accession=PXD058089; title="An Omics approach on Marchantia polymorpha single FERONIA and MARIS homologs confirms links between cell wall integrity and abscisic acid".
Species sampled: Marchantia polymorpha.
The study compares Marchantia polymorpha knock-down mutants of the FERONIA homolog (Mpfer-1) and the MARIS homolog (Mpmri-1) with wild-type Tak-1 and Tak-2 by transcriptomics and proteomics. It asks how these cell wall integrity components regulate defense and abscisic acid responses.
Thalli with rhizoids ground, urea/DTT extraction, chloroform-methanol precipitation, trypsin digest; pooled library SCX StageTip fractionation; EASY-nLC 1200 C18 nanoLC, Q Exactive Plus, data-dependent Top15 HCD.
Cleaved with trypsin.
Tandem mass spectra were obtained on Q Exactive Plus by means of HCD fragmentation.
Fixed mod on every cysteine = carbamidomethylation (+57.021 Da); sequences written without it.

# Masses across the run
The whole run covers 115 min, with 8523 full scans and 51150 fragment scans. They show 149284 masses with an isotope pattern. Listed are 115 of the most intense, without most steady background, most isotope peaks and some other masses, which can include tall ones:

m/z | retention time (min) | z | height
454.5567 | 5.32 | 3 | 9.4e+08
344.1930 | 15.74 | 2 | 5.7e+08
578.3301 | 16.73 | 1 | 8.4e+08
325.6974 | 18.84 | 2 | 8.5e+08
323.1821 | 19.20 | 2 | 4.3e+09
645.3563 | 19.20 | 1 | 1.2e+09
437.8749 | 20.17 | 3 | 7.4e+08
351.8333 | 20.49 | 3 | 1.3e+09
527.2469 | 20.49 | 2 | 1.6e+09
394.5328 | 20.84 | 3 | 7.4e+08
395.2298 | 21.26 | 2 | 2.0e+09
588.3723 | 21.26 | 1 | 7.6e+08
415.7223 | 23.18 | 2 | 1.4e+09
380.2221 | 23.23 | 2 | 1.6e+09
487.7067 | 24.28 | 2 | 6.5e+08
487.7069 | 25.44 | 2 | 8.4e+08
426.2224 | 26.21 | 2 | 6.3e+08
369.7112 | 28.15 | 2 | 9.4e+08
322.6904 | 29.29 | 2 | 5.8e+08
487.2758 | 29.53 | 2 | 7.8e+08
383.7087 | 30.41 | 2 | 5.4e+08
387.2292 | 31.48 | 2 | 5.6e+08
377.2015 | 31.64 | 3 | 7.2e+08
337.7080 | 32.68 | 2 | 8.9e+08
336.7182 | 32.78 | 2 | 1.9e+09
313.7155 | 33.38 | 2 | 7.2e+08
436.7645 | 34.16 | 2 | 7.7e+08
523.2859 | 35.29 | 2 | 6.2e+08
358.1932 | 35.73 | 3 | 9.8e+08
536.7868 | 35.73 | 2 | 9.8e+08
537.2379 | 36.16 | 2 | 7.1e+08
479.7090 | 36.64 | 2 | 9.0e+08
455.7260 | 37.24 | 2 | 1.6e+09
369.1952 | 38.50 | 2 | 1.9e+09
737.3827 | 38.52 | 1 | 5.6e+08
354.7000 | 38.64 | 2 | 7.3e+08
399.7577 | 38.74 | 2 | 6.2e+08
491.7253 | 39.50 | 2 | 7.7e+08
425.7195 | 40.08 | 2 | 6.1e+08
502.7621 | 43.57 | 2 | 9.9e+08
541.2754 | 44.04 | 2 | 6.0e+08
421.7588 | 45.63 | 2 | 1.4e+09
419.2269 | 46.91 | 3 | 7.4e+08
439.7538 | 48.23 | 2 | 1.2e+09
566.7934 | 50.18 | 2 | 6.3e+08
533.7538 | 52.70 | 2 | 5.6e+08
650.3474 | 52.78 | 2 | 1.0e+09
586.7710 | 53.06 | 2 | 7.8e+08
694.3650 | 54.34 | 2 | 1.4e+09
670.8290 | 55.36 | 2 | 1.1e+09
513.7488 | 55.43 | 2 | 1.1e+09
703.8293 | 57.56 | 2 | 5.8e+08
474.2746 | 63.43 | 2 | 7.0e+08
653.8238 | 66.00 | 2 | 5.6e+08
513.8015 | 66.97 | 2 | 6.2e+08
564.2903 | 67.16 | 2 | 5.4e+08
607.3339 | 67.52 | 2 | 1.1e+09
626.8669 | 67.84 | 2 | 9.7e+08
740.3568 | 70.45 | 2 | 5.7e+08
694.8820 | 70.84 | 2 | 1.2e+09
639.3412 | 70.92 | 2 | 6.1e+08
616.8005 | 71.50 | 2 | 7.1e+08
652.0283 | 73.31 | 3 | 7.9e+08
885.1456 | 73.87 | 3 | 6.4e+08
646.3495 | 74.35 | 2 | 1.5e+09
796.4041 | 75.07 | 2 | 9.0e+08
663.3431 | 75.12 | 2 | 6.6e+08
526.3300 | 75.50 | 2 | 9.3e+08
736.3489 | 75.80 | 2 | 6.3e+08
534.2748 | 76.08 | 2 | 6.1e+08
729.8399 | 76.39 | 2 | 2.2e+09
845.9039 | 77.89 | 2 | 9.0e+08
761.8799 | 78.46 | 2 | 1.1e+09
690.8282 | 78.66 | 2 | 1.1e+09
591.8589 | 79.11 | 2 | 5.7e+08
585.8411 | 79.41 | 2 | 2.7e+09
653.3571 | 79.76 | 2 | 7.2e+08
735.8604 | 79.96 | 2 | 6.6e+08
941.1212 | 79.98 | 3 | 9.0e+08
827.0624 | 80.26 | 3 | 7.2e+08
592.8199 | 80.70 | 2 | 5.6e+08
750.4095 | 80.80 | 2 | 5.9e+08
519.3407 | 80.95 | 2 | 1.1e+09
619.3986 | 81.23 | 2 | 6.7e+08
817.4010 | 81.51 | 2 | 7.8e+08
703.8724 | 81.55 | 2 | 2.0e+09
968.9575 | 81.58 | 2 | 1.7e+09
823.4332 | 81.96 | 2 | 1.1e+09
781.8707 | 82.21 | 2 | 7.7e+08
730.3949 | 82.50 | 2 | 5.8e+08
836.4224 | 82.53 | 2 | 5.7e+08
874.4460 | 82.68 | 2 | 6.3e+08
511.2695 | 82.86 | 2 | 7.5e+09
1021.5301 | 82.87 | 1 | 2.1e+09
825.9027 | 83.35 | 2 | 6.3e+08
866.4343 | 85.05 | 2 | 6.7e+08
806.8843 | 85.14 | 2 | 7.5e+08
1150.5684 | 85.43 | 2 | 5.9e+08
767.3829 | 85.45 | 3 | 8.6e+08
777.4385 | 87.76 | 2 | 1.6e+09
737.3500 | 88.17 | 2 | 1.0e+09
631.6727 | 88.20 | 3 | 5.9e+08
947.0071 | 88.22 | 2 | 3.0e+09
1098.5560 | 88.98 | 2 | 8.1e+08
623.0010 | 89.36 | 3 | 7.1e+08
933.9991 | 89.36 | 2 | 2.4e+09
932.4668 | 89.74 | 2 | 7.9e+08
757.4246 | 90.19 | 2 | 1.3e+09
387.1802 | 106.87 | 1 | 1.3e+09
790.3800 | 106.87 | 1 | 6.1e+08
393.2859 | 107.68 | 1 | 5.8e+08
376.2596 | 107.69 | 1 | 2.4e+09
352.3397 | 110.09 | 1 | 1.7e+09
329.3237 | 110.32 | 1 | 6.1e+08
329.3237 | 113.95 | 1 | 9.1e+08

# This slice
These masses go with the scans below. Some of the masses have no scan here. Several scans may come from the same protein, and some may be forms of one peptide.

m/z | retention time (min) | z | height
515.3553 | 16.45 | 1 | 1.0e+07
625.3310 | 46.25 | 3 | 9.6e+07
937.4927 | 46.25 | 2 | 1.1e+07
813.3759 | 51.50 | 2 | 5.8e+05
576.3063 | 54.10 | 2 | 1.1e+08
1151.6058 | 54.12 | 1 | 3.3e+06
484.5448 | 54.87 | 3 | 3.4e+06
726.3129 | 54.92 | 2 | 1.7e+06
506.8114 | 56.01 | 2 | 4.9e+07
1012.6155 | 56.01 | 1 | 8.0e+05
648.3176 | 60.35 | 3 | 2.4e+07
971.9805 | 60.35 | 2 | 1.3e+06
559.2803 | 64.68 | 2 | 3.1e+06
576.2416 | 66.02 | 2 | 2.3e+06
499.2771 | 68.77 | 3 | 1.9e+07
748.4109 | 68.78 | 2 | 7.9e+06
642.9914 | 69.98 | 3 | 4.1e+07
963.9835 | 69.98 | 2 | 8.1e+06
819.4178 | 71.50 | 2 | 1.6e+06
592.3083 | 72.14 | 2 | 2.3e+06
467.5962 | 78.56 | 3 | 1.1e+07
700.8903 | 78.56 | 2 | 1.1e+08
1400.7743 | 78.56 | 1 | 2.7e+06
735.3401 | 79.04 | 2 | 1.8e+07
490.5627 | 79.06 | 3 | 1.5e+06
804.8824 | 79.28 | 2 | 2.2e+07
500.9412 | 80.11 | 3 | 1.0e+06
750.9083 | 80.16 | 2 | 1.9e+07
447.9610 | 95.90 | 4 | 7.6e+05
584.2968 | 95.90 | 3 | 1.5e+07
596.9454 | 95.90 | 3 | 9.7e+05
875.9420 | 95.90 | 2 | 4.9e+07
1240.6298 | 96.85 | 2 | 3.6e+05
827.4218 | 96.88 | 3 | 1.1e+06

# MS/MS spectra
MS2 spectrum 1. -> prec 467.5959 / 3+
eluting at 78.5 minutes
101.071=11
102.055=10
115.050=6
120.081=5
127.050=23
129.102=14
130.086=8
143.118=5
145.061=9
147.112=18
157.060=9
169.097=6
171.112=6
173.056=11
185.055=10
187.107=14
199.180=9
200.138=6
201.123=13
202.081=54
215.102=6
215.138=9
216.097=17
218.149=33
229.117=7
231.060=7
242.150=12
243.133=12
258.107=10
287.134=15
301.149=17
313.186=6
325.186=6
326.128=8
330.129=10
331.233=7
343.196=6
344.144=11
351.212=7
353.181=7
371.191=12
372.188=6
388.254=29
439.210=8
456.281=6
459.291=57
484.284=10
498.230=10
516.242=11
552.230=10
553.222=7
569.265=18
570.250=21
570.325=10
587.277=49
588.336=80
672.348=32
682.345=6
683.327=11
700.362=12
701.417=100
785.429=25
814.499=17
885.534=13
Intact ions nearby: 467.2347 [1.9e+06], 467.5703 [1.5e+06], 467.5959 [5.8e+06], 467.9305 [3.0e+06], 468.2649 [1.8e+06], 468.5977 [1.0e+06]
Matches: {"SNVSQALLEAGLAK": "99%"}
From: Ribonuclease (AXG93_1027s1120, A0A176W327)
Labelled peaks: {"immonium Q": 101.07, "immonium E": 102.06, "y1-H2O+": 129.10, "y1-NH3+": 130.09, "internal GL-CO": 143.12, "y1+": 147.11, "internal VS-H2O": 169.10, "internal GL": 171.11, "b2-NH3+": 185.06, "internal VS": 187.11, "y2-H2O+": 200.14, "y2-NH3+": 201.12, "b2+": 202.08, "internal LE-CO": 215.14, "internal SQ": 216.10, "y2+": 218.15, "internal AGL": 242.15, "internal LE": 243.13, "internal EAG": 258.11, "internal SQA": 287.13, "b3+": 301.15, "internal QAL": 313.19, "y3+": 331.23, "y7++": 351.21, "internal LEAG": 371.19, "y4+": 388.25, "y5+": 459.29, "b5-H2O+": 498.23, "b5+": 516.24, "b6-H2O+": 569.27, "b6-NH3+": 570.25, "y6-H2O+": 570.33, "b6+": 587.28, "y6+": 588.34, "b7-H2O+": 682.35, "b7-NH3+": 683.33, "b7+": 700.36, "y7+": 701.42, "y8+": 814.50, "y9+": 885.53}

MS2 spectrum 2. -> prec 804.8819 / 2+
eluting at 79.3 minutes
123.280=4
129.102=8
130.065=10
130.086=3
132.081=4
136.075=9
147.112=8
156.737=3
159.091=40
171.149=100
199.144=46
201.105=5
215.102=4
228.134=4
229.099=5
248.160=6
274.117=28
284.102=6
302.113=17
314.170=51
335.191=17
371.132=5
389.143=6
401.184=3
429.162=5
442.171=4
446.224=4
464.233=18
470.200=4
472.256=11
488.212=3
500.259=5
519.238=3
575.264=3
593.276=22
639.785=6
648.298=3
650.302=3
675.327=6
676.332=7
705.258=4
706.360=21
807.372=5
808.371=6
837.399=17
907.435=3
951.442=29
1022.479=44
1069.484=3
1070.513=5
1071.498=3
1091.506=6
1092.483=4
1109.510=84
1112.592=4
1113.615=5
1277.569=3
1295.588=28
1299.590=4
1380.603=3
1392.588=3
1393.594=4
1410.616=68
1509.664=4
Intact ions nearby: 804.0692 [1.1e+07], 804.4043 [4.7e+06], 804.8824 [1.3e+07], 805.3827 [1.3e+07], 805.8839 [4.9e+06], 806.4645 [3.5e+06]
Matches: {"VVDWSANMLEESTK": "99%"}
From: Ribonuclease (AXG93_1027s1120, A0A176W327)
Labelled peaks: {"y1-H2O+": 129.10, "y1-NH3+": 130.09, "y1+": 147.11, "immonium W": 159.09, "a2+": 171.15, "b2+": 199.14, "internal VD": 215.10, "y2+": 248.16, "internal WS": 274.12, "internal DW": 302.11, "b3+": 314.17, "y3+": 335.19, "internal DWS-H2O": 371.13, "internal DWS": 389.14, "internal VDW": 401.18, "y4-H2O+": 446.22, "y4+": 464.23, "internal VDWS": 488.21, "y5-H2O+": 575.26, "y5+": 593.28, "y11-NH3++": 639.79, "y11++": 648.30, "y6+": 706.36, "y7+": 837.40, "y8+": 951.44, "y9+": 1022.48, "y10-H2O+": 1091.51, "y10-NH3+": 1092.48, "y10+": 1109.51, "y11-H2O+": 1277.57, "y11+": 1295.59, "y12-NH3+": 1393.59, "y12+": 1410.62}

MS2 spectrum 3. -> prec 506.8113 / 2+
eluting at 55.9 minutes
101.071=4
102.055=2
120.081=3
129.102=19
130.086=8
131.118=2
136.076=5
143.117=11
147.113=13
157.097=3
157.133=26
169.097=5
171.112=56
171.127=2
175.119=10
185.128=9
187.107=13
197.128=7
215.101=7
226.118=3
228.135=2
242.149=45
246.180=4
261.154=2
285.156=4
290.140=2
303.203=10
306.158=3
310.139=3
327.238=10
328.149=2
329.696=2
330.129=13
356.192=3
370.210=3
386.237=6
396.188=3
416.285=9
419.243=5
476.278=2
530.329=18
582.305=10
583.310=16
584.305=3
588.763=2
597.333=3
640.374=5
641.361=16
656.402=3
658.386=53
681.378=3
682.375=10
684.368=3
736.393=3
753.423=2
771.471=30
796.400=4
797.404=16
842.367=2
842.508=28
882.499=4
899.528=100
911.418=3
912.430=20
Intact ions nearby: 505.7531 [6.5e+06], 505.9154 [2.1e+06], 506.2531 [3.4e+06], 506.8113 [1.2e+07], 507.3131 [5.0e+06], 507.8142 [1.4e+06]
Matches: {"IGAIQNLGVK": "99%"}
From: Ribonuclease (AXG93_1027s1120, A0A176W327)
Labelled peaks: {"immonium Q": 101.07, "y1-H2O+": 129.10, "y1-NH3+": 130.09, "a2+": 143.12, "y1+": 147.11, "internal GV": 157.10, "internal AI-CO": 157.13, "b2+": 171.11, "internal AI": 185.13, "internal NL": 228.14, "b3+": 242.15, "y2+": 246.18, "internal NLG": 285.16, "y3+": 303.20, "y6++": 329.70, "internal IQN": 356.19, "internal GAIQ": 370.21, "y7++": 386.24, "y4+": 416.29, "y5+": 530.33, "b6+": 597.33, "y6-NH3+": 641.36, "y6+": 658.39, "y7+": 771.47, "y8+": 842.51, "y9-NH3+": 882.50, "y9+": 899.53}
Probable co-eluting peptide: VDDVYIMR, 2+, precursor 505.75. Ions: y1+ 175.12, b2+ 215.10, y2+ 306.16, b3+ 330.13, y3+ 419.24, y4+ 582.31, y6+ 796.40

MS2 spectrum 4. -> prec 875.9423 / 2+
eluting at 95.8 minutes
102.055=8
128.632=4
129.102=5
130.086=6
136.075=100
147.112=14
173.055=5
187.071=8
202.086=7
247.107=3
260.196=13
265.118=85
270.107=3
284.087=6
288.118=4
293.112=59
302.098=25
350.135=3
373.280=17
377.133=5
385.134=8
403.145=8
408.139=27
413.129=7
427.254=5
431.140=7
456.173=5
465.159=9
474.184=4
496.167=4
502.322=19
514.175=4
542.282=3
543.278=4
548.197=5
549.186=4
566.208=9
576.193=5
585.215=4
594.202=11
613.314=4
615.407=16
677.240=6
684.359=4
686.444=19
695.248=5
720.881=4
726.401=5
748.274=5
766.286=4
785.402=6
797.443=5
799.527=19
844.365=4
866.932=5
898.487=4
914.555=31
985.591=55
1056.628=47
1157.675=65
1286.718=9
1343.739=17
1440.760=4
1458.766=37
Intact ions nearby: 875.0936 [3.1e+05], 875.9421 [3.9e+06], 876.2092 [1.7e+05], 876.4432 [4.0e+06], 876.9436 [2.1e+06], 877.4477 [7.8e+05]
Matches: {"YEDGETAADLALELLK": "99%"}
From: Ribonuclease (AXG93_1027s1120, A0A176W327)
Labelled peaks: {"immonium E": 102.06, "y1-H2O+": 129.10, "y1-NH3+": 130.09, "immonium Y": 136.08, "y1+": 147.11, "internal DG": 173.06, "internal GE": 187.07, "y2+": 260.20, "a2+": 265.12, "internal GET-H2O": 270.11, "internal EDG-H2O": 284.09, "internal GET": 288.12, "b2+": 293.11, "internal EDG": 302.10, "y3+": 373.28, "internal DGET": 403.15, "b3+": 408.14, "internal LALE": 427.25, "internal EDGE": 431.14, "b4+": 465.16, "y4+": 502.32, "a5+": 566.21, "b5-H2O+": 576.19, "b5+": 594.20, "y5+": 615.41, "b6-H2O+": 677.24, "y6+": 686.44, "b6+": 695.25, "y14-H2O++": 720.88, "b7-H2O+": 748.27, "b7+": 766.29, "y15-H2O++": 785.40, "y7+": 799.53, "prec-H2O++": 866.93, "y8+": 914.56, "y9+": 985.59, "y10+": 1056.63, "y11+": 1157.68, "y12+": 1286.72, "y13+": 1343.74, "y14-H2O+": 1440.76, "y14+": 1458.77}

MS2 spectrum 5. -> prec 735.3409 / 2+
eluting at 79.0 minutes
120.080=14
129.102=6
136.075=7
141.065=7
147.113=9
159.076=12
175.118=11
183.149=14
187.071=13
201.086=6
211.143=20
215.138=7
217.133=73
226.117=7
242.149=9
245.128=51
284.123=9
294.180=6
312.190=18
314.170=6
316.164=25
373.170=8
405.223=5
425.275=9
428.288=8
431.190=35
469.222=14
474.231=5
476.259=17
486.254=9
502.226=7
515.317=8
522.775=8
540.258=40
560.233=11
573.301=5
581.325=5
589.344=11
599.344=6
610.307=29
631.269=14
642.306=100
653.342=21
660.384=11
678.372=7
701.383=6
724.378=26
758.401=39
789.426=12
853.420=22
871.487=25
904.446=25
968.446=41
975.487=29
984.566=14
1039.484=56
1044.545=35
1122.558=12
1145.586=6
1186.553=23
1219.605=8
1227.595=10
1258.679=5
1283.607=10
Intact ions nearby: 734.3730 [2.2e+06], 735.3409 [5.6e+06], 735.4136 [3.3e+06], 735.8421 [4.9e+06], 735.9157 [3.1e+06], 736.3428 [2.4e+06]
Matches: {"GEPFADEAIAFM(+15.99)R": "99%"}
From: Ribonuclease (AXG93_1027s1120, A0A176W327)
Labelled peaks: {"immonium F": 120.08, "a2+": 159.08, "y1+": 175.12, "b2+": 187.07, "internal EA": 201.09, "internal PF-CO": 217.13, "internal PF": 245.13, "b3+": 284.12, "internal EAI": 314.17, "internal PFA": 316.16, "y3-CH4SO+": 405.22, "b4+": 431.19, "y3+": 469.22, "a5+": 474.23, "y4-CH4SO+": 476.26, "b5+": 502.23, "y4+": 540.26, "internal PFADE": 560.23, "y5-CH4SO+": 589.34, "y11-CH4SO++": 610.31, "internal PFADEA": 631.27, "y11++": 642.31, "y5+": 653.34, "y6-CH4SO+": 660.38, "y6+": 724.38, "y7-CH4SO+": 789.43, "y7+": 853.42, "y8-CH4SO+": 904.45, "y8+": 968.45, "y9-CH4SO+": 975.49, "y9+": 1039.48, "y10-CH4SO+": 1122.56, "y10+": 1186.55, "y11-CH4SO+": 1219.61, "y11+": 1283.61}
Probable co-eluting peptide: ATAELLLGADSPAIK, 2+, precursor 735.41. Ions: y1+ 147.11, b4+ 373.17, y4+ 428.29, b5+ 486.25, y5+ 515.32, y7+ 701.38, y8+ 758.40, y9+ 871.49, y10+ 984.57

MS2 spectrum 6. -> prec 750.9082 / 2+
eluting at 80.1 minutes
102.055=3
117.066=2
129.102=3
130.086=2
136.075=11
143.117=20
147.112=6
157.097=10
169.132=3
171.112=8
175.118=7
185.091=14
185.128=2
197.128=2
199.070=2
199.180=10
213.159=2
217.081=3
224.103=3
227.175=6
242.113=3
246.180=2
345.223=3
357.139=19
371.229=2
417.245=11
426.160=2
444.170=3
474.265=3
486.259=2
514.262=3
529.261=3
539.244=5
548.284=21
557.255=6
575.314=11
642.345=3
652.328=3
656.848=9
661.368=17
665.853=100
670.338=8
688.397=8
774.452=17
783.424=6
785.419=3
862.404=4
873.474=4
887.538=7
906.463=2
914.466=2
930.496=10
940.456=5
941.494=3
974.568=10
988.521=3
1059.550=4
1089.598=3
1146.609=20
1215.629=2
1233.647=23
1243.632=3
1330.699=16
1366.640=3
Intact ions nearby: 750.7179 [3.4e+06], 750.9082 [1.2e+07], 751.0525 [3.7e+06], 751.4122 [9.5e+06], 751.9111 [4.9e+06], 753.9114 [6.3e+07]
Matches: {"AVPSGDSLLIMGNVK": "99%"}
From: Ribonuclease (AXG93_1027s1120, A0A176W327)
Labelled peaks: {"y1-H2O+": 129.10, "y1-NH3+": 130.09, "a2+": 143.12, "y1+": 147.11, "internal PS-CO": 157.10, "internal VP-CO": 169.13, "b2+": 171.11, "internal PS": 185.09, "internal VP": 197.13, "internal LL-CO": 199.18, "internal PSG-H2O": 224.10, "internal LL": 227.18, "internal PSG": 242.11, "y2+": 246.18, "internal PSGD": 357.14, "y4+": 417.25, "internal PSGDS": 444.17, "y5+": 548.28, "internal PSGDSL": 557.26, "y13-H2O++": 656.85, "y6+": 661.37, "y13++": 665.85, "y7+": 774.45, "y8+": 887.54, "y9+": 974.57, "y10+": 1089.60, "y11+": 1146.61, "y12-H2O+": 1215.63, "y12+": 1233.65, "y13+": 1330.70}

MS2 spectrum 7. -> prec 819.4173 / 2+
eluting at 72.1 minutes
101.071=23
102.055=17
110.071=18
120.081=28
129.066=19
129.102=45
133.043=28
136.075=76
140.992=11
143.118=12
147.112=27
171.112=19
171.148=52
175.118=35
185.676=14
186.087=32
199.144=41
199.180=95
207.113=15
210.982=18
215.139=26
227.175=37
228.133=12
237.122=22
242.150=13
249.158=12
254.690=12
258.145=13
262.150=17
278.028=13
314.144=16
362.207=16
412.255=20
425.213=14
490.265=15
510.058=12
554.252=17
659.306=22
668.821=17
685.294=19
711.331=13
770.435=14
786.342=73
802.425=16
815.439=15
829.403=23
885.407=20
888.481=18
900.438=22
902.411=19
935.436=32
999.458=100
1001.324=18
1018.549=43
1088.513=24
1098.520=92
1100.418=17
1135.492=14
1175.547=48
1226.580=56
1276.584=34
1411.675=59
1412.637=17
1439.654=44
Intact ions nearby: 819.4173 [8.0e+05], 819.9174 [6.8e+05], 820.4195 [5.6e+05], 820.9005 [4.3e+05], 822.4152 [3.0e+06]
Matches: {"LIGQQVNVTMEYSR": "99%"}
From: Ribonuclease (AXG93_1027s1120, A0A176W327)
Labelled peaks: {"immonium Q": 101.07, "immonium E": 102.06, "immonium Y": 136.08, "internal IG-CO": 143.12, "internal IG": 171.11, "y1+": 175.12, "internal GQ": 186.09, "a2+": 199.18, "b2+": 227.18, "internal QV": 228.13, "y2+": 262.15, "internal GQQ": 314.14, "b4+": 412.26, "y3+": 425.21, "y4+": 554.25, "y11-H2O++": 668.82, "y5+": 685.29, "y6+": 786.34, "y7+": 885.41, "y8+": 999.46, "y9+": 1098.52, "y10+": 1226.58, "y12+": 1411.68}

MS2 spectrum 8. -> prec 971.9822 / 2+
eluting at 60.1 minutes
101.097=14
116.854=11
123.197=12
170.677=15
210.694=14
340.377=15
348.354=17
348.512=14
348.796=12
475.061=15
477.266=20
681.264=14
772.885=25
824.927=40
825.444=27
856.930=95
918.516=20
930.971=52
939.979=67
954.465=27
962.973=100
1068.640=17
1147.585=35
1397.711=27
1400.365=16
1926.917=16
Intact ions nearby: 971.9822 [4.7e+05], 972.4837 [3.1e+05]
Matches: {"ETPAM(+15.99)HINDLSLQGTTAK": "90%"}
From: Ribonuclease (AXG93_1027s1120, A0A176W327)
Labelled peaks: {"y5+": 477.27, "y14++": 772.89, "y16-CH4SO++": 824.93, "y16++": 856.93, "y9+": 918.52, "prec-CH4SO++": 939.98, "prec-H2O++": 962.97, "y11+": 1147.59, "y13+": 1397.71}

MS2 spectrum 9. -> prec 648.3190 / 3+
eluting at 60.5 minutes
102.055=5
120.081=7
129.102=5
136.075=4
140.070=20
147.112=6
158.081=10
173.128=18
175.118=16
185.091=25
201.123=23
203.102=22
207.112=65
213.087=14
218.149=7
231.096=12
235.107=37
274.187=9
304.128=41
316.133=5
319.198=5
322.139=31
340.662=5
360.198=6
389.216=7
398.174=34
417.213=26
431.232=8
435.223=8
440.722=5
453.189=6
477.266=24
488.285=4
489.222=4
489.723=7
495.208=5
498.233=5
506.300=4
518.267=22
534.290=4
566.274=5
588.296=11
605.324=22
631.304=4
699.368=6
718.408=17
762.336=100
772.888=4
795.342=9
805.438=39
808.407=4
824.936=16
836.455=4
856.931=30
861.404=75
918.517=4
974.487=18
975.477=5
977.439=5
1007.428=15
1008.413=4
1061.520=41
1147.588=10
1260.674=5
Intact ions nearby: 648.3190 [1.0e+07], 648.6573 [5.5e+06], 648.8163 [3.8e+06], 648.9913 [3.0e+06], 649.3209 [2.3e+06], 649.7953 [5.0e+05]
The same neutral mass as scan 8, in a different charge state and at about the same time. The peaks in common include scan 8's y5+, y9+, y11+, y14++ and y16++.
Matches: {"ETPAM(+15.99)HINDLSLQGTTAK": "90%"}
From: Ribonuclease (AXG93_1027s1120, A0A176W327)
Labelled peaks: {"a1+": 102.06, "y1-H2O+": 129.10, "y1+": 147.11, "y2-NH3+": 201.12, "a2+": 203.10, "b2-H2O+": 213.09, "y2+": 218.15, "b2+": 231.10, "internal PAM(+15.99)": 316.13, "y3+": 319.20, "internal PAM(+15.99)H": 453.19, "y5+": 477.27, "internal PAM(+15.99)HI": 566.27, "y6-NH3+": 588.30, "y6+": 605.32, "y13++": 699.37, "y7+": 718.41, "y14++": 772.89, "y8+": 805.44, "y15++": 808.41, "y16-CH4SO++": 824.94, "y16++": 856.93, "y9+": 918.52, "b9-H2O+": 1007.43, "b9-NH3+": 1008.41, "y11+": 1147.59, "y12+": 1260.67}

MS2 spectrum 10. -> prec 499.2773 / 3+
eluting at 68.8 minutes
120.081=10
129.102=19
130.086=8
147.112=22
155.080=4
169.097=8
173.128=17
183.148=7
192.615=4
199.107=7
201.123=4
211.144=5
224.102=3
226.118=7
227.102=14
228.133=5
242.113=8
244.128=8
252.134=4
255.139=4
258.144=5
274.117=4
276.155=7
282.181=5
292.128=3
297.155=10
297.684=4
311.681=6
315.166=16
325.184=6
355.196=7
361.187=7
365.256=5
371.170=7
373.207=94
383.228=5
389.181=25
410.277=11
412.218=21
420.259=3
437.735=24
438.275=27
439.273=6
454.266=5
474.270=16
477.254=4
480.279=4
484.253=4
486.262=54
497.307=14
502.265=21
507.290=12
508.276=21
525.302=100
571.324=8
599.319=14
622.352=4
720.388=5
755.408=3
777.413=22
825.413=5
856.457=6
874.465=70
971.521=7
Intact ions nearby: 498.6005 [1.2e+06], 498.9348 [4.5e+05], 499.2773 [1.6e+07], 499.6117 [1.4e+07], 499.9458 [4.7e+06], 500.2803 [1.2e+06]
Matches: {"DKAPLPPGSFIPEK": "99%"}
From: Ribonuclease (AXG93_1027s1120, A0A176W327)
Labelled peaks: {"immonium F": 120.08, "y1-H2O+": 129.10, "y1-NH3+": 130.09, "y1+": 147.11, "internal PG": 155.08, "internal AP": 169.10, "internal PL-CO": 183.15, "internal PL": 211.14, "internal PGS-H2O": 224.10, "b2-H2O+": 226.12, "b2-NH3+": 227.10, "internal PGS": 242.11, "b2+": 244.13, "internal PPG": 252.13, "y2-H2O+": 258.14, "internal GSF-H2O": 274.12, "y2+": 276.16, "internal APL": 282.18, "internal GSF": 292.13, "b3-H2O+": 297.16, "b6++": 311.68, "b3+": 315.17, "y3-H2O+": 355.20, "y3+": 373.21, "internal PGSF": 389.18, "internal KAPL": 410.28, "b4+": 412.22, "y8++": 437.74, "y9-H2O++": 477.25, "y9++": 486.26, "a5+": 497.31, "internal PGSFI": 502.27, "b5-H2O+": 507.29, "b5-NH3+": 508.28, "b5+": 525.30, "internal PPGSFI": 599.32, "b6+": 622.35, "y6+": 720.39, "y7+": 777.41, "y8-H2O+": 856.46, "y8+": 874.47, "y9+": 971.52}

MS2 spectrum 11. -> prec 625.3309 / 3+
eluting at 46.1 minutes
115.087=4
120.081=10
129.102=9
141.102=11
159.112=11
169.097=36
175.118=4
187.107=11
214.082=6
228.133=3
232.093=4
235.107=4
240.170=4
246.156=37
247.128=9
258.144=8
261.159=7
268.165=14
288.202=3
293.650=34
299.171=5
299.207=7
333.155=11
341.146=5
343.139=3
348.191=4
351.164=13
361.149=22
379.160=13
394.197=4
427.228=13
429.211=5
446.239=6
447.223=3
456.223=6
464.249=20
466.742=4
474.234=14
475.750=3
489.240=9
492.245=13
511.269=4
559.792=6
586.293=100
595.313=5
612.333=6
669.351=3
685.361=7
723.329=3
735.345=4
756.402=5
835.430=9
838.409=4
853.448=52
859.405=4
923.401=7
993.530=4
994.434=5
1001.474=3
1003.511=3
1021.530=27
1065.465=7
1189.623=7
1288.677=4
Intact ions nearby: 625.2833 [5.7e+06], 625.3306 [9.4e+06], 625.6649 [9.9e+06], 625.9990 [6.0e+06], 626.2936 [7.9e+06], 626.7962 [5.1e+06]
Matches: {"KVAPTDGPSPAPAVPGADAR": "99%"}
From: Ribonuclease (AXG93_1027s1120, A0A176W327)
Labelled peaks: {"b3-H2O++": 141.10, "internal AP": 169.10, "y1+": 175.12, "y2+": 246.16, "internal VAP": 268.17, "y6++": 293.65, "b3+": 299.21, "internal PGAD": 341.15, "b10-H2O++": 466.74, "b10++": 475.75, "y5+": 489.24, "b11++": 511.27, "b12++": 559.79, "y6+": 586.29, "b13++": 595.31, "b6+": 612.33, "b7+": 669.35, "y7+": 685.36, "y8+": 756.40, "b9-H2O+": 835.43, "a11+": 993.53, "b11-H2O+": 1003.51, "b11+": 1021.53, "b13+": 1189.62, "b14+": 1288.68}

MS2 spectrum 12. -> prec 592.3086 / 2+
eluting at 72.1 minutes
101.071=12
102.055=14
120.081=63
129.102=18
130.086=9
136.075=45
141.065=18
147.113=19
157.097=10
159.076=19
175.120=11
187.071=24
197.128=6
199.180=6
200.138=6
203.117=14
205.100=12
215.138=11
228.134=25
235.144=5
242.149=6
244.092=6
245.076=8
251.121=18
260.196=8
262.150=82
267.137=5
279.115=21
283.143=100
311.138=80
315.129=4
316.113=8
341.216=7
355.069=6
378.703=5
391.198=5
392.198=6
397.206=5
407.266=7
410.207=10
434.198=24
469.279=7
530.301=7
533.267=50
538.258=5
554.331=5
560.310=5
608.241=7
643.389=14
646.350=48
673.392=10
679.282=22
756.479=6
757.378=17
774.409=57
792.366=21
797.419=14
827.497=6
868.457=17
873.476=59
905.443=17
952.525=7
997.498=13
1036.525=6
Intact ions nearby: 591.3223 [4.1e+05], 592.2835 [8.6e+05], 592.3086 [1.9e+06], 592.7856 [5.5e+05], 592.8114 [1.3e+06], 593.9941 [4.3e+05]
Matches: {"FYVQIVGDSR": "99%"}
From: Ribonuclease (AXG93_1027s1120, A0A176W327)
Labelled peaks: {"immonium Q": 101.07, "immonium F": 120.08, "internal VG-CO": 129.10, "immonium Y": 136.08, "internal VG": 157.10, "y1+": 175.12, "internal VQ-CO": 200.14, "internal VQ": 228.13, "internal QI": 242.15, "y2+": 262.15, "y5++": 267.14, "a2+": 283.14, "b2+": 311.14, "internal VQI": 341.22, "y7-H2O++": 378.70, "internal YVQ": 391.20, "b3-H2O+": 392.20, "b3+": 410.21, "y4+": 434.20, "y5+": 533.27, "y6+": 646.35, "y7-NH3+": 757.38, "y7+": 774.41, "y8+": 873.48, "b8-NH3+": 905.44}

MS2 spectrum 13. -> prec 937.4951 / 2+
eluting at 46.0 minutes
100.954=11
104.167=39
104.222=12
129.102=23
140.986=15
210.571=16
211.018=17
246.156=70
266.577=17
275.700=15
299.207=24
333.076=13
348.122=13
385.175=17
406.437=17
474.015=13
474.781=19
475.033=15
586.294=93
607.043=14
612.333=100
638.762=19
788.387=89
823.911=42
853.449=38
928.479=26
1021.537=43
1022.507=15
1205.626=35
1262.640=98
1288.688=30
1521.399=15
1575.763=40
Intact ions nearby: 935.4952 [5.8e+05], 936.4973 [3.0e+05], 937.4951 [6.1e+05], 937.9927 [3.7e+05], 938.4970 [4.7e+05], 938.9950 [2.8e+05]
The same neutral mass as scan 11, at another charge and at about the same time. Recurring here: scan 11's b3+, b6+, b11+, b14+, y2+ and y6+.
Matches: {"KVAPTDGPSPAPAVPGADAR": "90%"}
From: Ribonuclease (AXG93_1027s1120, A0A176W327)
Labelled peaks: {"y2+": 246.16, "b3+": 299.21, "y6+": 586.29, "b6+": 612.33, "y17++": 788.39, "y18++": 823.91, "b9+": 853.45, "prec-H2O++": 928.48, "b11+": 1021.54, "y13+": 1205.63, "y14+": 1262.64, "b14+": 1288.69, "y17+": 1575.76}

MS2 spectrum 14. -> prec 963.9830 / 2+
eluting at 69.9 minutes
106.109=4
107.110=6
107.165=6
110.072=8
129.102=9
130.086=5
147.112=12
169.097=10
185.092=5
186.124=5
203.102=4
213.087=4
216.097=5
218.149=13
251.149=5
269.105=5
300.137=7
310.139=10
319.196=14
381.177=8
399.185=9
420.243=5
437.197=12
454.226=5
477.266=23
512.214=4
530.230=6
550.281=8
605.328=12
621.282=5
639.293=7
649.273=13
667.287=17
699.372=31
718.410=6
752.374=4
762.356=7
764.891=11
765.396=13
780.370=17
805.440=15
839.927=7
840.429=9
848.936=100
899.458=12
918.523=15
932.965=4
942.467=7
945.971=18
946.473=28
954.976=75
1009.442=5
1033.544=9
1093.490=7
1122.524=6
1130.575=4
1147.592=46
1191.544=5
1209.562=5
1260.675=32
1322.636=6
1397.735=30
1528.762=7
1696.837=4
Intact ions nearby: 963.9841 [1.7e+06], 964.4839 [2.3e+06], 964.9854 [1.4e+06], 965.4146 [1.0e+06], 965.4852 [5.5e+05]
Against scan 9, this peptide measures about 15.98 Da lighter. The peaks in common include scan 9's y5+, y6+, y7+, y8+, y9+, y11+, y12+ and y13++. Moved by the same mass, divided by the ion's charge: that scan's y14++ to 764.89, y16++ to 848.94.
Matches: {"ETPAMHINDLSLQGTTAK": "99%"}
From: Ribonuclease (AXG93_1027s1120, A0A176W327)
Labelled peaks: {"immonium H": 110.07, "y1-H2O+": 129.10, "y1-NH3+": 130.09, "y1+": 147.11, "internal PA": 169.10, "a2+": 203.10, "b2-H2O+": 213.09, "y2+": 218.15, "internal HI": 251.15, "internal MH": 269.11, "internal PAM": 300.14, "b3-H2O+": 310.14, "y3+": 319.20, "b4-H2O+": 381.18, "b4+": 399.19, "y4+": 420.24, "internal PAMH": 437.20, "y5+": 477.27, "b5-H2O+": 512.21, "b5+": 530.23, "internal PAMHI": 550.28, "y6+": 605.33, "a6+": 639.29, "b6-H2O+": 649.27, "b6+": 667.29, "y13++": 699.37, "y7+": 718.41, "a7+": 752.37, "b7-H2O+": 762.36, "y14++": 764.89, "y14++ isotope": 765.40, "b7+": 780.37, "y8+": 805.44, "y16-H2O++": 839.93, "y16-NH3++": 840.43, "y16++": 848.94, "y17++": 899.46, "y9+": 918.52, "prec-H2O++": 954.98, "b9+": 1009.44, "y10+": 1033.54, "b10+": 1122.52, "y11-NH3+": 1130.58, "y11+": 1147.59, "b11-H2O+": 1191.54, "b11+": 1209.56, "y12+": 1260.68, "b12+": 1322.64, "y13+": 1397.74, "y14+": 1528.76}

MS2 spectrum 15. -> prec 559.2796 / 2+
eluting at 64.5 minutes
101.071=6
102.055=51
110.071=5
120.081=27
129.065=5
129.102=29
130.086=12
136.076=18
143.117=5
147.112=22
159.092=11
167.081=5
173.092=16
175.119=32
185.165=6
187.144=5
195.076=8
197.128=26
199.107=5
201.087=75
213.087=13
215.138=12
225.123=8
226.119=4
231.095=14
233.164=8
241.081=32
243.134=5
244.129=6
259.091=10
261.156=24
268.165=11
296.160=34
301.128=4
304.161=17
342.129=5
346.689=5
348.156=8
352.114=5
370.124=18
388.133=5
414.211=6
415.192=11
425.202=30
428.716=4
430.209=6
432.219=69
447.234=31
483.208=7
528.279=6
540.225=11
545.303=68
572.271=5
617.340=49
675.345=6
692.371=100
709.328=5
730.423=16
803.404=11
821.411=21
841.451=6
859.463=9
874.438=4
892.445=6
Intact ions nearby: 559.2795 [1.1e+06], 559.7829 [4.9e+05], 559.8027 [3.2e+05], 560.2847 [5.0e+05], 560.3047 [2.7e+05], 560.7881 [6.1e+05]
Matches: {"EEELGIWNK": "99%"}
From: Ribonuclease (AXG93_1027s1120, A0A176W327)
Labelled peaks: {"a1+": 102.06, "y1-H2O+": 129.10, "y1-NH3+": 130.09, "y1+": 147.11, "immonium W": 159.09, "a2+": 231.10, "b2-H2O+": 241.08, "y2-NH3+": 244.13, "b2+": 259.09, "y2+": 261.16, "b3-H2O+": 370.12, "b3+": 388.13, "internal IWN": 414.21, "y3-NH3+": 430.21, "y3+": 447.23, "b4-H2O+": 483.21, "b5-H2O+": 540.23, "y5+": 617.34, "y6+": 730.42, "y7-H2O+": 841.45, "y7+": 859.46}

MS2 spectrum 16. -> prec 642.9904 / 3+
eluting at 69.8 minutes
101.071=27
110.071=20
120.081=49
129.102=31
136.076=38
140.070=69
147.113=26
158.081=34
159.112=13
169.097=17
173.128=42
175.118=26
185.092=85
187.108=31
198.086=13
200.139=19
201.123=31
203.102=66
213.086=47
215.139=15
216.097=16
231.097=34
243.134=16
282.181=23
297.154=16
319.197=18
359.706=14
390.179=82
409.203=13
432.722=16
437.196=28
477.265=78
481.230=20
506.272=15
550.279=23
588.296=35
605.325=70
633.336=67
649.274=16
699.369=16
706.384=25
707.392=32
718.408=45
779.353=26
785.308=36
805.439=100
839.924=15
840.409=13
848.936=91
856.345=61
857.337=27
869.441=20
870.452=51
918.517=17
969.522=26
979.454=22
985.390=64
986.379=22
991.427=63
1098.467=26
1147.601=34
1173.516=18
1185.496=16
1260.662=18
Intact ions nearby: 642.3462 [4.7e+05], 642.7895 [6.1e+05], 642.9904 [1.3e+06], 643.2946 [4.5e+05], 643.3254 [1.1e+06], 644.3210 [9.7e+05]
The same neutral mass as scan 14, in a different charge state and at about the same time. Shared peaks include scan 14's y6+, y7+, y8+, y9+, y11+, y12+, y13++ and y16++.
Matches: {"ETPAMHINDLSLQGTTAK": "99%"}
From: Ribonuclease (AXG93_1027s1120, A0A176W327)
Labelled peaks: {"immonium Q": 101.07, "immonium H": 110.07, "y1-H2O+": 129.10, "y1+": 147.11, "y2-H2O+": 200.14, "y2-NH3+": 201.12, "a2+": 203.10, "b2-H2O+": 213.09, "b2+": 231.10, "y3+": 319.20, "y7++": 359.71, "internal PAMH": 437.20, "y5+": 477.27, "internal PAMHI": 550.28, "y6-NH3+": 588.30, "y6+": 605.33, "b6-H2O+": 649.27, "y13++": 699.37, "y7+": 718.41, "y8+": 805.44, "y16-H2O++": 839.92, "y16++": 848.94, "y9+": 918.52, "b9-H2O+": 991.43, "y11+": 1147.60, "y12+": 1260.66}

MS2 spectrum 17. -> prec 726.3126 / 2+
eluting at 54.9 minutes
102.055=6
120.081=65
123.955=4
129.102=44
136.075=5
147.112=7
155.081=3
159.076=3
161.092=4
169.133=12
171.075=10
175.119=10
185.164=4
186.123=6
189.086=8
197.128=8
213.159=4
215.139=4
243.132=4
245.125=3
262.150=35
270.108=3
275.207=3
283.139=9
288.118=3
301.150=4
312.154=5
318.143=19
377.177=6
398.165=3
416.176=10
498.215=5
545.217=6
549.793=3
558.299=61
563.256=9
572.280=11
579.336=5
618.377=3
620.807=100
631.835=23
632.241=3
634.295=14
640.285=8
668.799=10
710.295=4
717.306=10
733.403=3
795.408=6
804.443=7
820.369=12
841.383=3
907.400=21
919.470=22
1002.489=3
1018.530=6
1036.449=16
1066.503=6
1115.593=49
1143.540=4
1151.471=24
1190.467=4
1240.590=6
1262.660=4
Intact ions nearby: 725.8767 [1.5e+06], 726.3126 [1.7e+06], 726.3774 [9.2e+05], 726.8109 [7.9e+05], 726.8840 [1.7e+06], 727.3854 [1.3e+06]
Matches: {"DGKDESWAWDSR": "99%"}
From: Ribonuclease (AXG93_1027s1120, A0A176W327)
Labelled peaks: {"immonium E": 102.06, "y1+": 175.12, "y2-NH3+": 245.13, "y2+": 262.15, "b3-H2O+": 283.14, "b3+": 301.15, "y3+": 377.18, "b4-H2O+": 398.17, "b4+": 416.18, "b5+": 545.22, "y4+": 563.26, "b6+": 632.24, "y5+": 634.30, "y10++": 640.29, "y11++": 668.80, "prec-H2O++": 717.31, "y6+": 820.37, "y7+": 907.40, "y8+": 1036.45, "y9+": 1151.47, "b10+": 1190.47}

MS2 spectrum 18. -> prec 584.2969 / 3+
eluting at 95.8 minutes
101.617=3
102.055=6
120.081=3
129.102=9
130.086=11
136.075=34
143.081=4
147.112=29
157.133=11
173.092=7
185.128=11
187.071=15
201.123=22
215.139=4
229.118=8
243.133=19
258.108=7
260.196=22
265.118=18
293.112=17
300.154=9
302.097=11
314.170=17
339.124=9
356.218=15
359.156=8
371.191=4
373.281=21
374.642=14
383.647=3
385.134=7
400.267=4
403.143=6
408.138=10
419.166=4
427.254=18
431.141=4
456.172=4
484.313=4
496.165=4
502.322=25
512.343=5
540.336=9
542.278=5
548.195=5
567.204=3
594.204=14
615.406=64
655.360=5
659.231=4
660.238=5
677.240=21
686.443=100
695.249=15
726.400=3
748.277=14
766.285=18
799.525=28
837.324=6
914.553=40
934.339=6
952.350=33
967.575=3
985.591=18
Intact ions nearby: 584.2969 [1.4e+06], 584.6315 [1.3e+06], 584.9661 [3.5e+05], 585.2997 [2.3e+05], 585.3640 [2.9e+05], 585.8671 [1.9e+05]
The same neutral mass as scan 4, at another charge and at about the same time. The peaks in common include scan 4's y2+, y3+, y4+, y5+, y6+, y7+, y8+ and y9+.
Matches: {"YEDGETAADLALELLK": "99%"}
From: Ribonuclease (AXG93_1027s1120, A0A176W327)
Labelled peaks: {"immonium E": 102.06, "y1-H2O+": 129.10, "y1-NH3+": 130.09, "immonium Y": 136.08, "internal AA": 143.08, "y1+": 147.11, "internal LA-CO": 157.13, "internal TA": 173.09, "internal LA": 185.13, "internal GE": 187.07, "internal DL-CO": 201.12, "internal LE-CO": 215.14, "internal DL": 229.12, "internal LE": 243.13, "internal AAD": 258.11, "y2+": 260.20, "a2+": 265.12, "b2+": 293.11, "internal ADL": 300.15, "internal EDG": 302.10, "internal ALE": 314.17, "internal LEL": 356.22, "internal GETA": 359.16, "internal AADL": 371.19, "y3+": 373.28, "y7++": 400.27, "internal DGET": 403.14, "b3+": 408.14, "internal LALE": 427.25, "internal EDGE": 431.14, "y4-H2O+": 484.31, "y4+": 502.32, "b5+": 594.20, "y5+": 615.41, "b6-H2O+": 677.24, "y6+": 686.44, "b6+": 695.25, "b7-H2O+": 748.28, "b7+": 766.29, "y7+": 799.53, "b8+": 837.32, "y8+": 914.55, "b9-H2O+": 934.34, "b9+": 952.35, "y9-H2O+": 967.58, "y9+": 985.59}

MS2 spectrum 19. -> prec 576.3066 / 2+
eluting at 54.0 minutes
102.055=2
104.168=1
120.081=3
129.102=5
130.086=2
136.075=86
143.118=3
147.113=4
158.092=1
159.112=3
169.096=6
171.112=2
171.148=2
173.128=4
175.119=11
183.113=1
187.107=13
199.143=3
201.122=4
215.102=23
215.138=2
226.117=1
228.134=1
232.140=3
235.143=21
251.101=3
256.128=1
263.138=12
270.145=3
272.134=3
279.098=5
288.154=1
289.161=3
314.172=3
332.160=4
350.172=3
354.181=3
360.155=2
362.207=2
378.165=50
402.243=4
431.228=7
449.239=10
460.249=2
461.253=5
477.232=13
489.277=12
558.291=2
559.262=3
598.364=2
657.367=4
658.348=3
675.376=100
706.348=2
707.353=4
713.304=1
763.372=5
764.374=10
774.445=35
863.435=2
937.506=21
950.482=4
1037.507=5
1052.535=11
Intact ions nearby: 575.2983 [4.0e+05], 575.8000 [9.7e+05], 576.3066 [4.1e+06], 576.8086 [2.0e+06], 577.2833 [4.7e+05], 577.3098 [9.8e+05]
Matches: {"VDYVVSSINR": "99%"}
From: Ribonuclease (AXG93_1027s1120, A0A176W327)
Labelled peaks: {"immonium Y": 136.08, "y1-NH3+": 158.09, "internal VV-CO": 171.15, "internal SI-CO": 173.13, "y1+": 175.12, "internal SI-H2O": 183.11, "a2+": 187.11, "internal VV": 199.14, "internal SI": 201.12, "b2+": 215.10, "internal IN": 228.13, "internal YV-CO": 235.14, "internal DY-CO": 251.10, "internal YV": 263.14, "internal SSI-H2O": 270.15, "y2-NH3+": 272.13, "internal DY": 279.10, "internal SSI": 288.15, "y2+": 289.16, "a3+": 350.17, "b3-H2O+": 360.16, "internal YVV": 362.21, "b3+": 378.17, "y3+": 402.24, "a4+": 449.24, "y8-H2O++": 460.25, "b4+": 477.23, "y4+": 489.28, "b5-H2O+": 558.29, "y6-H2O+": 657.37, "y6-NH3+": 658.35, "y6+": 675.38, "y7+": 774.45, "y8+": 937.51, "y9+": 1052.54}

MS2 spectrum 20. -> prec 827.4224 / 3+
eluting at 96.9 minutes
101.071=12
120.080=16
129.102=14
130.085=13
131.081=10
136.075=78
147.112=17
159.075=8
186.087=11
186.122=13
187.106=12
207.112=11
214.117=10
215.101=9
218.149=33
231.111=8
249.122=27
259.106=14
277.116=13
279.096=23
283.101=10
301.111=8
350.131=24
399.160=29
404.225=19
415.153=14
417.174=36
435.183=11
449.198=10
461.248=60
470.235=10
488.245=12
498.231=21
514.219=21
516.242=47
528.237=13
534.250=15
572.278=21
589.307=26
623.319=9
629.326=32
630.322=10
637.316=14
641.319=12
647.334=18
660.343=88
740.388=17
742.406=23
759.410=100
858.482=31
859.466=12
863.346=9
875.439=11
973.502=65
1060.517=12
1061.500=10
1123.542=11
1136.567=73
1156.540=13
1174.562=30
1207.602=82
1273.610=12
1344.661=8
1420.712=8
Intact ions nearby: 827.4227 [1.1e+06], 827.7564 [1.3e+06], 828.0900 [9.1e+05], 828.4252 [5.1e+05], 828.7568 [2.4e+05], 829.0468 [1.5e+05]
Matches: {"EFGTVLLDGQNVAYDVVAQGWAK": "99%"}
From: Ribonuclease (AXG93_1027s1120, A0A176W327)
Labelled peaks: {"immonium Q": 101.07, "immonium F": 120.08, "y1-H2O+": 129.10, "y1-NH3+": 130.09, "internal GT-CO": 131.08, "immonium Y": 136.08, "y1+": 147.11, "internal GT": 159.08, "internal GQ": 186.09, "internal NV-CO": 186.12, "internal DV-CO": 187.11, "internal NV": 214.12, "internal DV": 215.10, "y2+": 218.15, "a2+": 249.12, "b2-H2O+": 259.11, "b2+": 277.12, "internal YD": 279.10, "internal DGQ": 301.11, "internal AYD": 350.13, "y3+": 404.23, "internal DGQN": 415.15, "b4-H2O+": 417.17, "b4+": 435.18, "internal VAYD": 449.20, "y4+": 461.25, "b5-H2O+": 516.24, "b5+": 534.25, "y5-NH3+": 572.28, "y5+": 589.31, "b6-H2O+": 629.33, "b6+": 647.33, "y6+": 660.34, "b7-H2O+": 742.41, "y7+": 759.41, "y8+": 858.48, "b8+": 875.44, "y9+": 973.50, "b10+": 1060.52, "y10+": 1136.57, "b11+": 1174.56, "y11+": 1207.60, "b13+": 1344.66, "y13+": 1420.71}

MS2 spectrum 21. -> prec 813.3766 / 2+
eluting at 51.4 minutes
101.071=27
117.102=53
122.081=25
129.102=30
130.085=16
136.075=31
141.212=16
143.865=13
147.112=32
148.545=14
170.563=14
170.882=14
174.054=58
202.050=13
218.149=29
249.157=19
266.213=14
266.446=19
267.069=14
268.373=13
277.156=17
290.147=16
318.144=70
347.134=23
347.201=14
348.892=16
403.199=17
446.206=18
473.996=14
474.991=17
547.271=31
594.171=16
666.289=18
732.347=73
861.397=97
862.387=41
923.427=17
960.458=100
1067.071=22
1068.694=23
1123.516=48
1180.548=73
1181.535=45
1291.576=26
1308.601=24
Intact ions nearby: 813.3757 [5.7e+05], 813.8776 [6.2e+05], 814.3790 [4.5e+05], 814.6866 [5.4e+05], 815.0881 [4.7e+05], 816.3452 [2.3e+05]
Matches: {"VW(+31.99)QGYVEGQAEEAK": "90%"}
From: Ribonuclease (AXG93_1027s1120, A0A176W327)
Labelled peaks: {"immonium Q": 101.07, "y1-H2O+": 129.10, "y1-NH3+": 130.09, "immonium Y": 136.08, "y1+": 147.11, "y2+": 218.15, "a2+": 290.15, "b2+": 318.14, "internal W(+31.99)Q": 347.13, "b3+": 446.21, "y5+": 547.27, "b5+": 666.29, "y7+": 732.35, "y8+": 861.40, "y9+": 960.46, "y10+": 1123.52, "y11+": 1180.55, "y12-NH3+": 1291.58, "y12+": 1308.60}

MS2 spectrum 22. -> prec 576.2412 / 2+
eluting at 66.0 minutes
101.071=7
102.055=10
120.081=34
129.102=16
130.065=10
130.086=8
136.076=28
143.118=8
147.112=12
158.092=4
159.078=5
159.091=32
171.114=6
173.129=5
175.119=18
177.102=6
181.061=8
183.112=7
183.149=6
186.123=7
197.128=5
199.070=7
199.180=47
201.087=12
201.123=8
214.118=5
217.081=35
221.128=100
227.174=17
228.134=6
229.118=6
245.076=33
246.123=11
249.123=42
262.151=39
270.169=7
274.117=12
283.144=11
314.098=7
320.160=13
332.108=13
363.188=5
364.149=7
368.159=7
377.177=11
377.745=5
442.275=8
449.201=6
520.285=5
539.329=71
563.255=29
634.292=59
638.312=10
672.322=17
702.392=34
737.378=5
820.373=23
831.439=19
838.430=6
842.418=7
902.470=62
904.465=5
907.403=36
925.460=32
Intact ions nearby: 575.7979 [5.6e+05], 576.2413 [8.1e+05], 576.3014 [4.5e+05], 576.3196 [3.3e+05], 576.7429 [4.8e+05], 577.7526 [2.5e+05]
Against scan 17, this peptide measures about 300.14 Da lighter. Shared peaks include that scan's y1+, y2+, y3+, y4+, y5+, y6+ and y7+. Shifted by that mass: scan 17's b5+ to 245.08 (b2+ here).
Matches: {"DESWAWDSR": "99%"}
From: Ribonuclease (AXG93_1027s1120, A0A176W327)
Labelled peaks: {"immonium E": 102.06, "y1-NH3+": 158.09, "immonium W": 159.09, "y1+": 175.12, "a2+": 217.08, "b2+": 245.08, "y2+": 262.15, "b3-H2O+": 314.10, "b3+": 332.11, "y3+": 377.18, "y4+": 563.26, "y5+": 634.29, "y6+": 820.37, "y7+": 907.40}

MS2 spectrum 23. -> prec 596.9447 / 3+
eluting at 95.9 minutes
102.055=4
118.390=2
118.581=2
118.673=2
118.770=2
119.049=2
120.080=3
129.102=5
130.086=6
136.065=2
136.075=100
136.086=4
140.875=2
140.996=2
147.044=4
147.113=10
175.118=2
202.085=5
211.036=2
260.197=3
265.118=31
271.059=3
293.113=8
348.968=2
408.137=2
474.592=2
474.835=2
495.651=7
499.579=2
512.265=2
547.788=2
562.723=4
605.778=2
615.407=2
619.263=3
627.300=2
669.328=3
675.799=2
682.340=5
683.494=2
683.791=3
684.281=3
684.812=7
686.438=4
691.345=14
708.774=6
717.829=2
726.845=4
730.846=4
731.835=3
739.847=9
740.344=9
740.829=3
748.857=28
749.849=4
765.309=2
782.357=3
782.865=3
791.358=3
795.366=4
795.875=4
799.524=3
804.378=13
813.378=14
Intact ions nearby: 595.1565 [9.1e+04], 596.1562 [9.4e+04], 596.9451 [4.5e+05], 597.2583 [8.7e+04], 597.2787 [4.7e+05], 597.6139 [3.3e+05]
Relative to scan 4, this peptide measures about 37.94 Da heavier. The peaks in common include that scan's b2+, b3+, y1+, y2+, y5+, y6+ and y7+.
Matches: {"YEDGETAADLALELLK with a calcium ion in place of two protons (+37.947 Da); the site is not settled": "90%"}
From: Ribonuclease (AXG93_1027s1120, A0A176W327)
Labelled peaks: {"immonium E": 102.06, "y1-H2O+": 129.10, "y1-NH3+": 130.09, "immonium Y": 136.08, "y1+": 147.11, "y2+": 260.20, "a2+": 265.12, "b2+": 293.11, "b3+": 408.14, "y9++": 512.27, "y10++": 547.79, "y5+": 615.41, "y13-H2O++": 682.34, "y6+": 686.44, "y13++": 691.35, "y14-H2O++": 739.85, "y14-NH3++": 740.34, "y14++": 748.86, "y7+": 799.52, "y15-H2O++": 804.38, "y15++": 813.38}

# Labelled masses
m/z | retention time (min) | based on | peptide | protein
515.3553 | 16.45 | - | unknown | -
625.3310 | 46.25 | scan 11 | KVAPTDGPSPAPAVPGADAR | Ribonuclease (A0A176W327)
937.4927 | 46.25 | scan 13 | KVAPTDGPSPAPAVPGADAR | Ribonuclease (A0A176W327)
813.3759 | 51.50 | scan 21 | VW(+31.99)QGYVEGQAEEAK | Ribonuclease (A0A176W327)
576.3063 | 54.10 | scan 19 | VDYVVSSINR | Ribonuclease (A0A176W327)
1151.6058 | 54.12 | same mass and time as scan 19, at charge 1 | VDYVVSSINR | Ribonuclease (A0A176W327)
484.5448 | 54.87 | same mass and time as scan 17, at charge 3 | DGKDESWAWDSR | Ribonuclease (A0A176W327)
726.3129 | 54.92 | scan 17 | DGKDESWAWDSR | Ribonuclease (A0A176W327)
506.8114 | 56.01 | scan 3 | IGAIQNLGVK | Ribonuclease (A0A176W327)
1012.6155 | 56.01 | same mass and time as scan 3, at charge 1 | IGAIQNLGVK | Ribonuclease (A0A176W327)
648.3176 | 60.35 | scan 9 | ETPAM(+15.99)HINDLSLQGTTAK | Ribonuclease (A0A176W327)
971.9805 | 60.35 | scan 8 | ETPAM(+15.99)HINDLSLQGTTAK | Ribonuclease (A0A176W327)
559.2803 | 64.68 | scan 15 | EEELGIWNK | Ribonuclease (A0A176W327)
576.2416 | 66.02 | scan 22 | DESWAWDSR | Ribonuclease (A0A176W327)
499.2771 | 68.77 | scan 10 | DKAPLPPGSFIPEK | Ribonuclease (A0A176W327)
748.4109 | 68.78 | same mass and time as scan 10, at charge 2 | DKAPLPPGSFIPEK | Ribonuclease (A0A176W327)
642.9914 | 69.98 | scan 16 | ETPAMHINDLSLQGTTAK | Ribonuclease (A0A176W327)
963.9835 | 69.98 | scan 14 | ETPAMHINDLSLQGTTAK | Ribonuclease (A0A176W327)
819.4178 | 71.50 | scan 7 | LIGQQVNVTMEYSR | Ribonuclease (A0A176W327)
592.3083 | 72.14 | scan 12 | FYVQIVGDSR | Ribonuclease (A0A176W327)
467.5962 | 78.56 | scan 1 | SNVSQALLEAGLAK | Ribonuclease (A0A176W327)
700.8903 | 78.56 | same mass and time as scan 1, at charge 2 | SNVSQALLEAGLAK | Ribonuclease (A0A176W327)
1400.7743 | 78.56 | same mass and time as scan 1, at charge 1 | SNVSQALLEAGLAK | Ribonuclease (A0A176W327)
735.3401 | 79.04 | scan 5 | GEPFADEAIAFM(+15.99)R | Ribonuclease (A0A176W327)
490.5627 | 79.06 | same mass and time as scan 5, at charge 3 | GEPFADEAIAFM(+15.99)R | Ribonuclease (A0A176W327)
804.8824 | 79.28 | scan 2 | VVDWSANMLEESTK | Ribonuclease (A0A176W327)
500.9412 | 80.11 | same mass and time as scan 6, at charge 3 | AVPSGDSLLIMGNVK | Ribonuclease (A0A176W327)
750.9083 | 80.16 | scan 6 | AVPSGDSLLIMGNVK | Ribonuclease (A0A176W327)
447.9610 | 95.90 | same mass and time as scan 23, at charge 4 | YEDGETAADLALELLK with a calcium ion in place of two protons (+37.947 Da) (unlocalised) | Ribonuclease (A0A176W327)
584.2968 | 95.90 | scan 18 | YEDGETAADLALELLK | Ribonuclease (A0A176W327)
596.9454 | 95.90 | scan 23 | YEDGETAADLALELLK plus a calcium ion in place of two protons (+37.947 Da), site not determined | Ribonuclease (A0A176W327)
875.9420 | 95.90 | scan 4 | YEDGETAADLALELLK | Ribonuclease (A0A176W327)
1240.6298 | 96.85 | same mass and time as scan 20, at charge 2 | EFGTVLLDGQNVAYDVVAQGWAK | Ribonuclease (A0A176W327)
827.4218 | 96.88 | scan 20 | EFGTVLLDGQNVAYDVVAQGWAK | Ribonuclease (A0A176W327)

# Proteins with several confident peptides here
- Scans 1, 2, 3, 4, 5, 6, 7, 8, 9, 10, 11, 12, 13, 14, 15, 16, 17, 18, 19, 20, 21, 22 and 23: 17 peptides of Ribonuclease (AXG93_1027s1120, A0A176W327). These scans cover residues 12-26, 49-60, 76-108, 136-144, 314-329, 335-348, 449-482, 564-581, 632-644, 674-687, 717-730 and 756-789 of its 994 residues.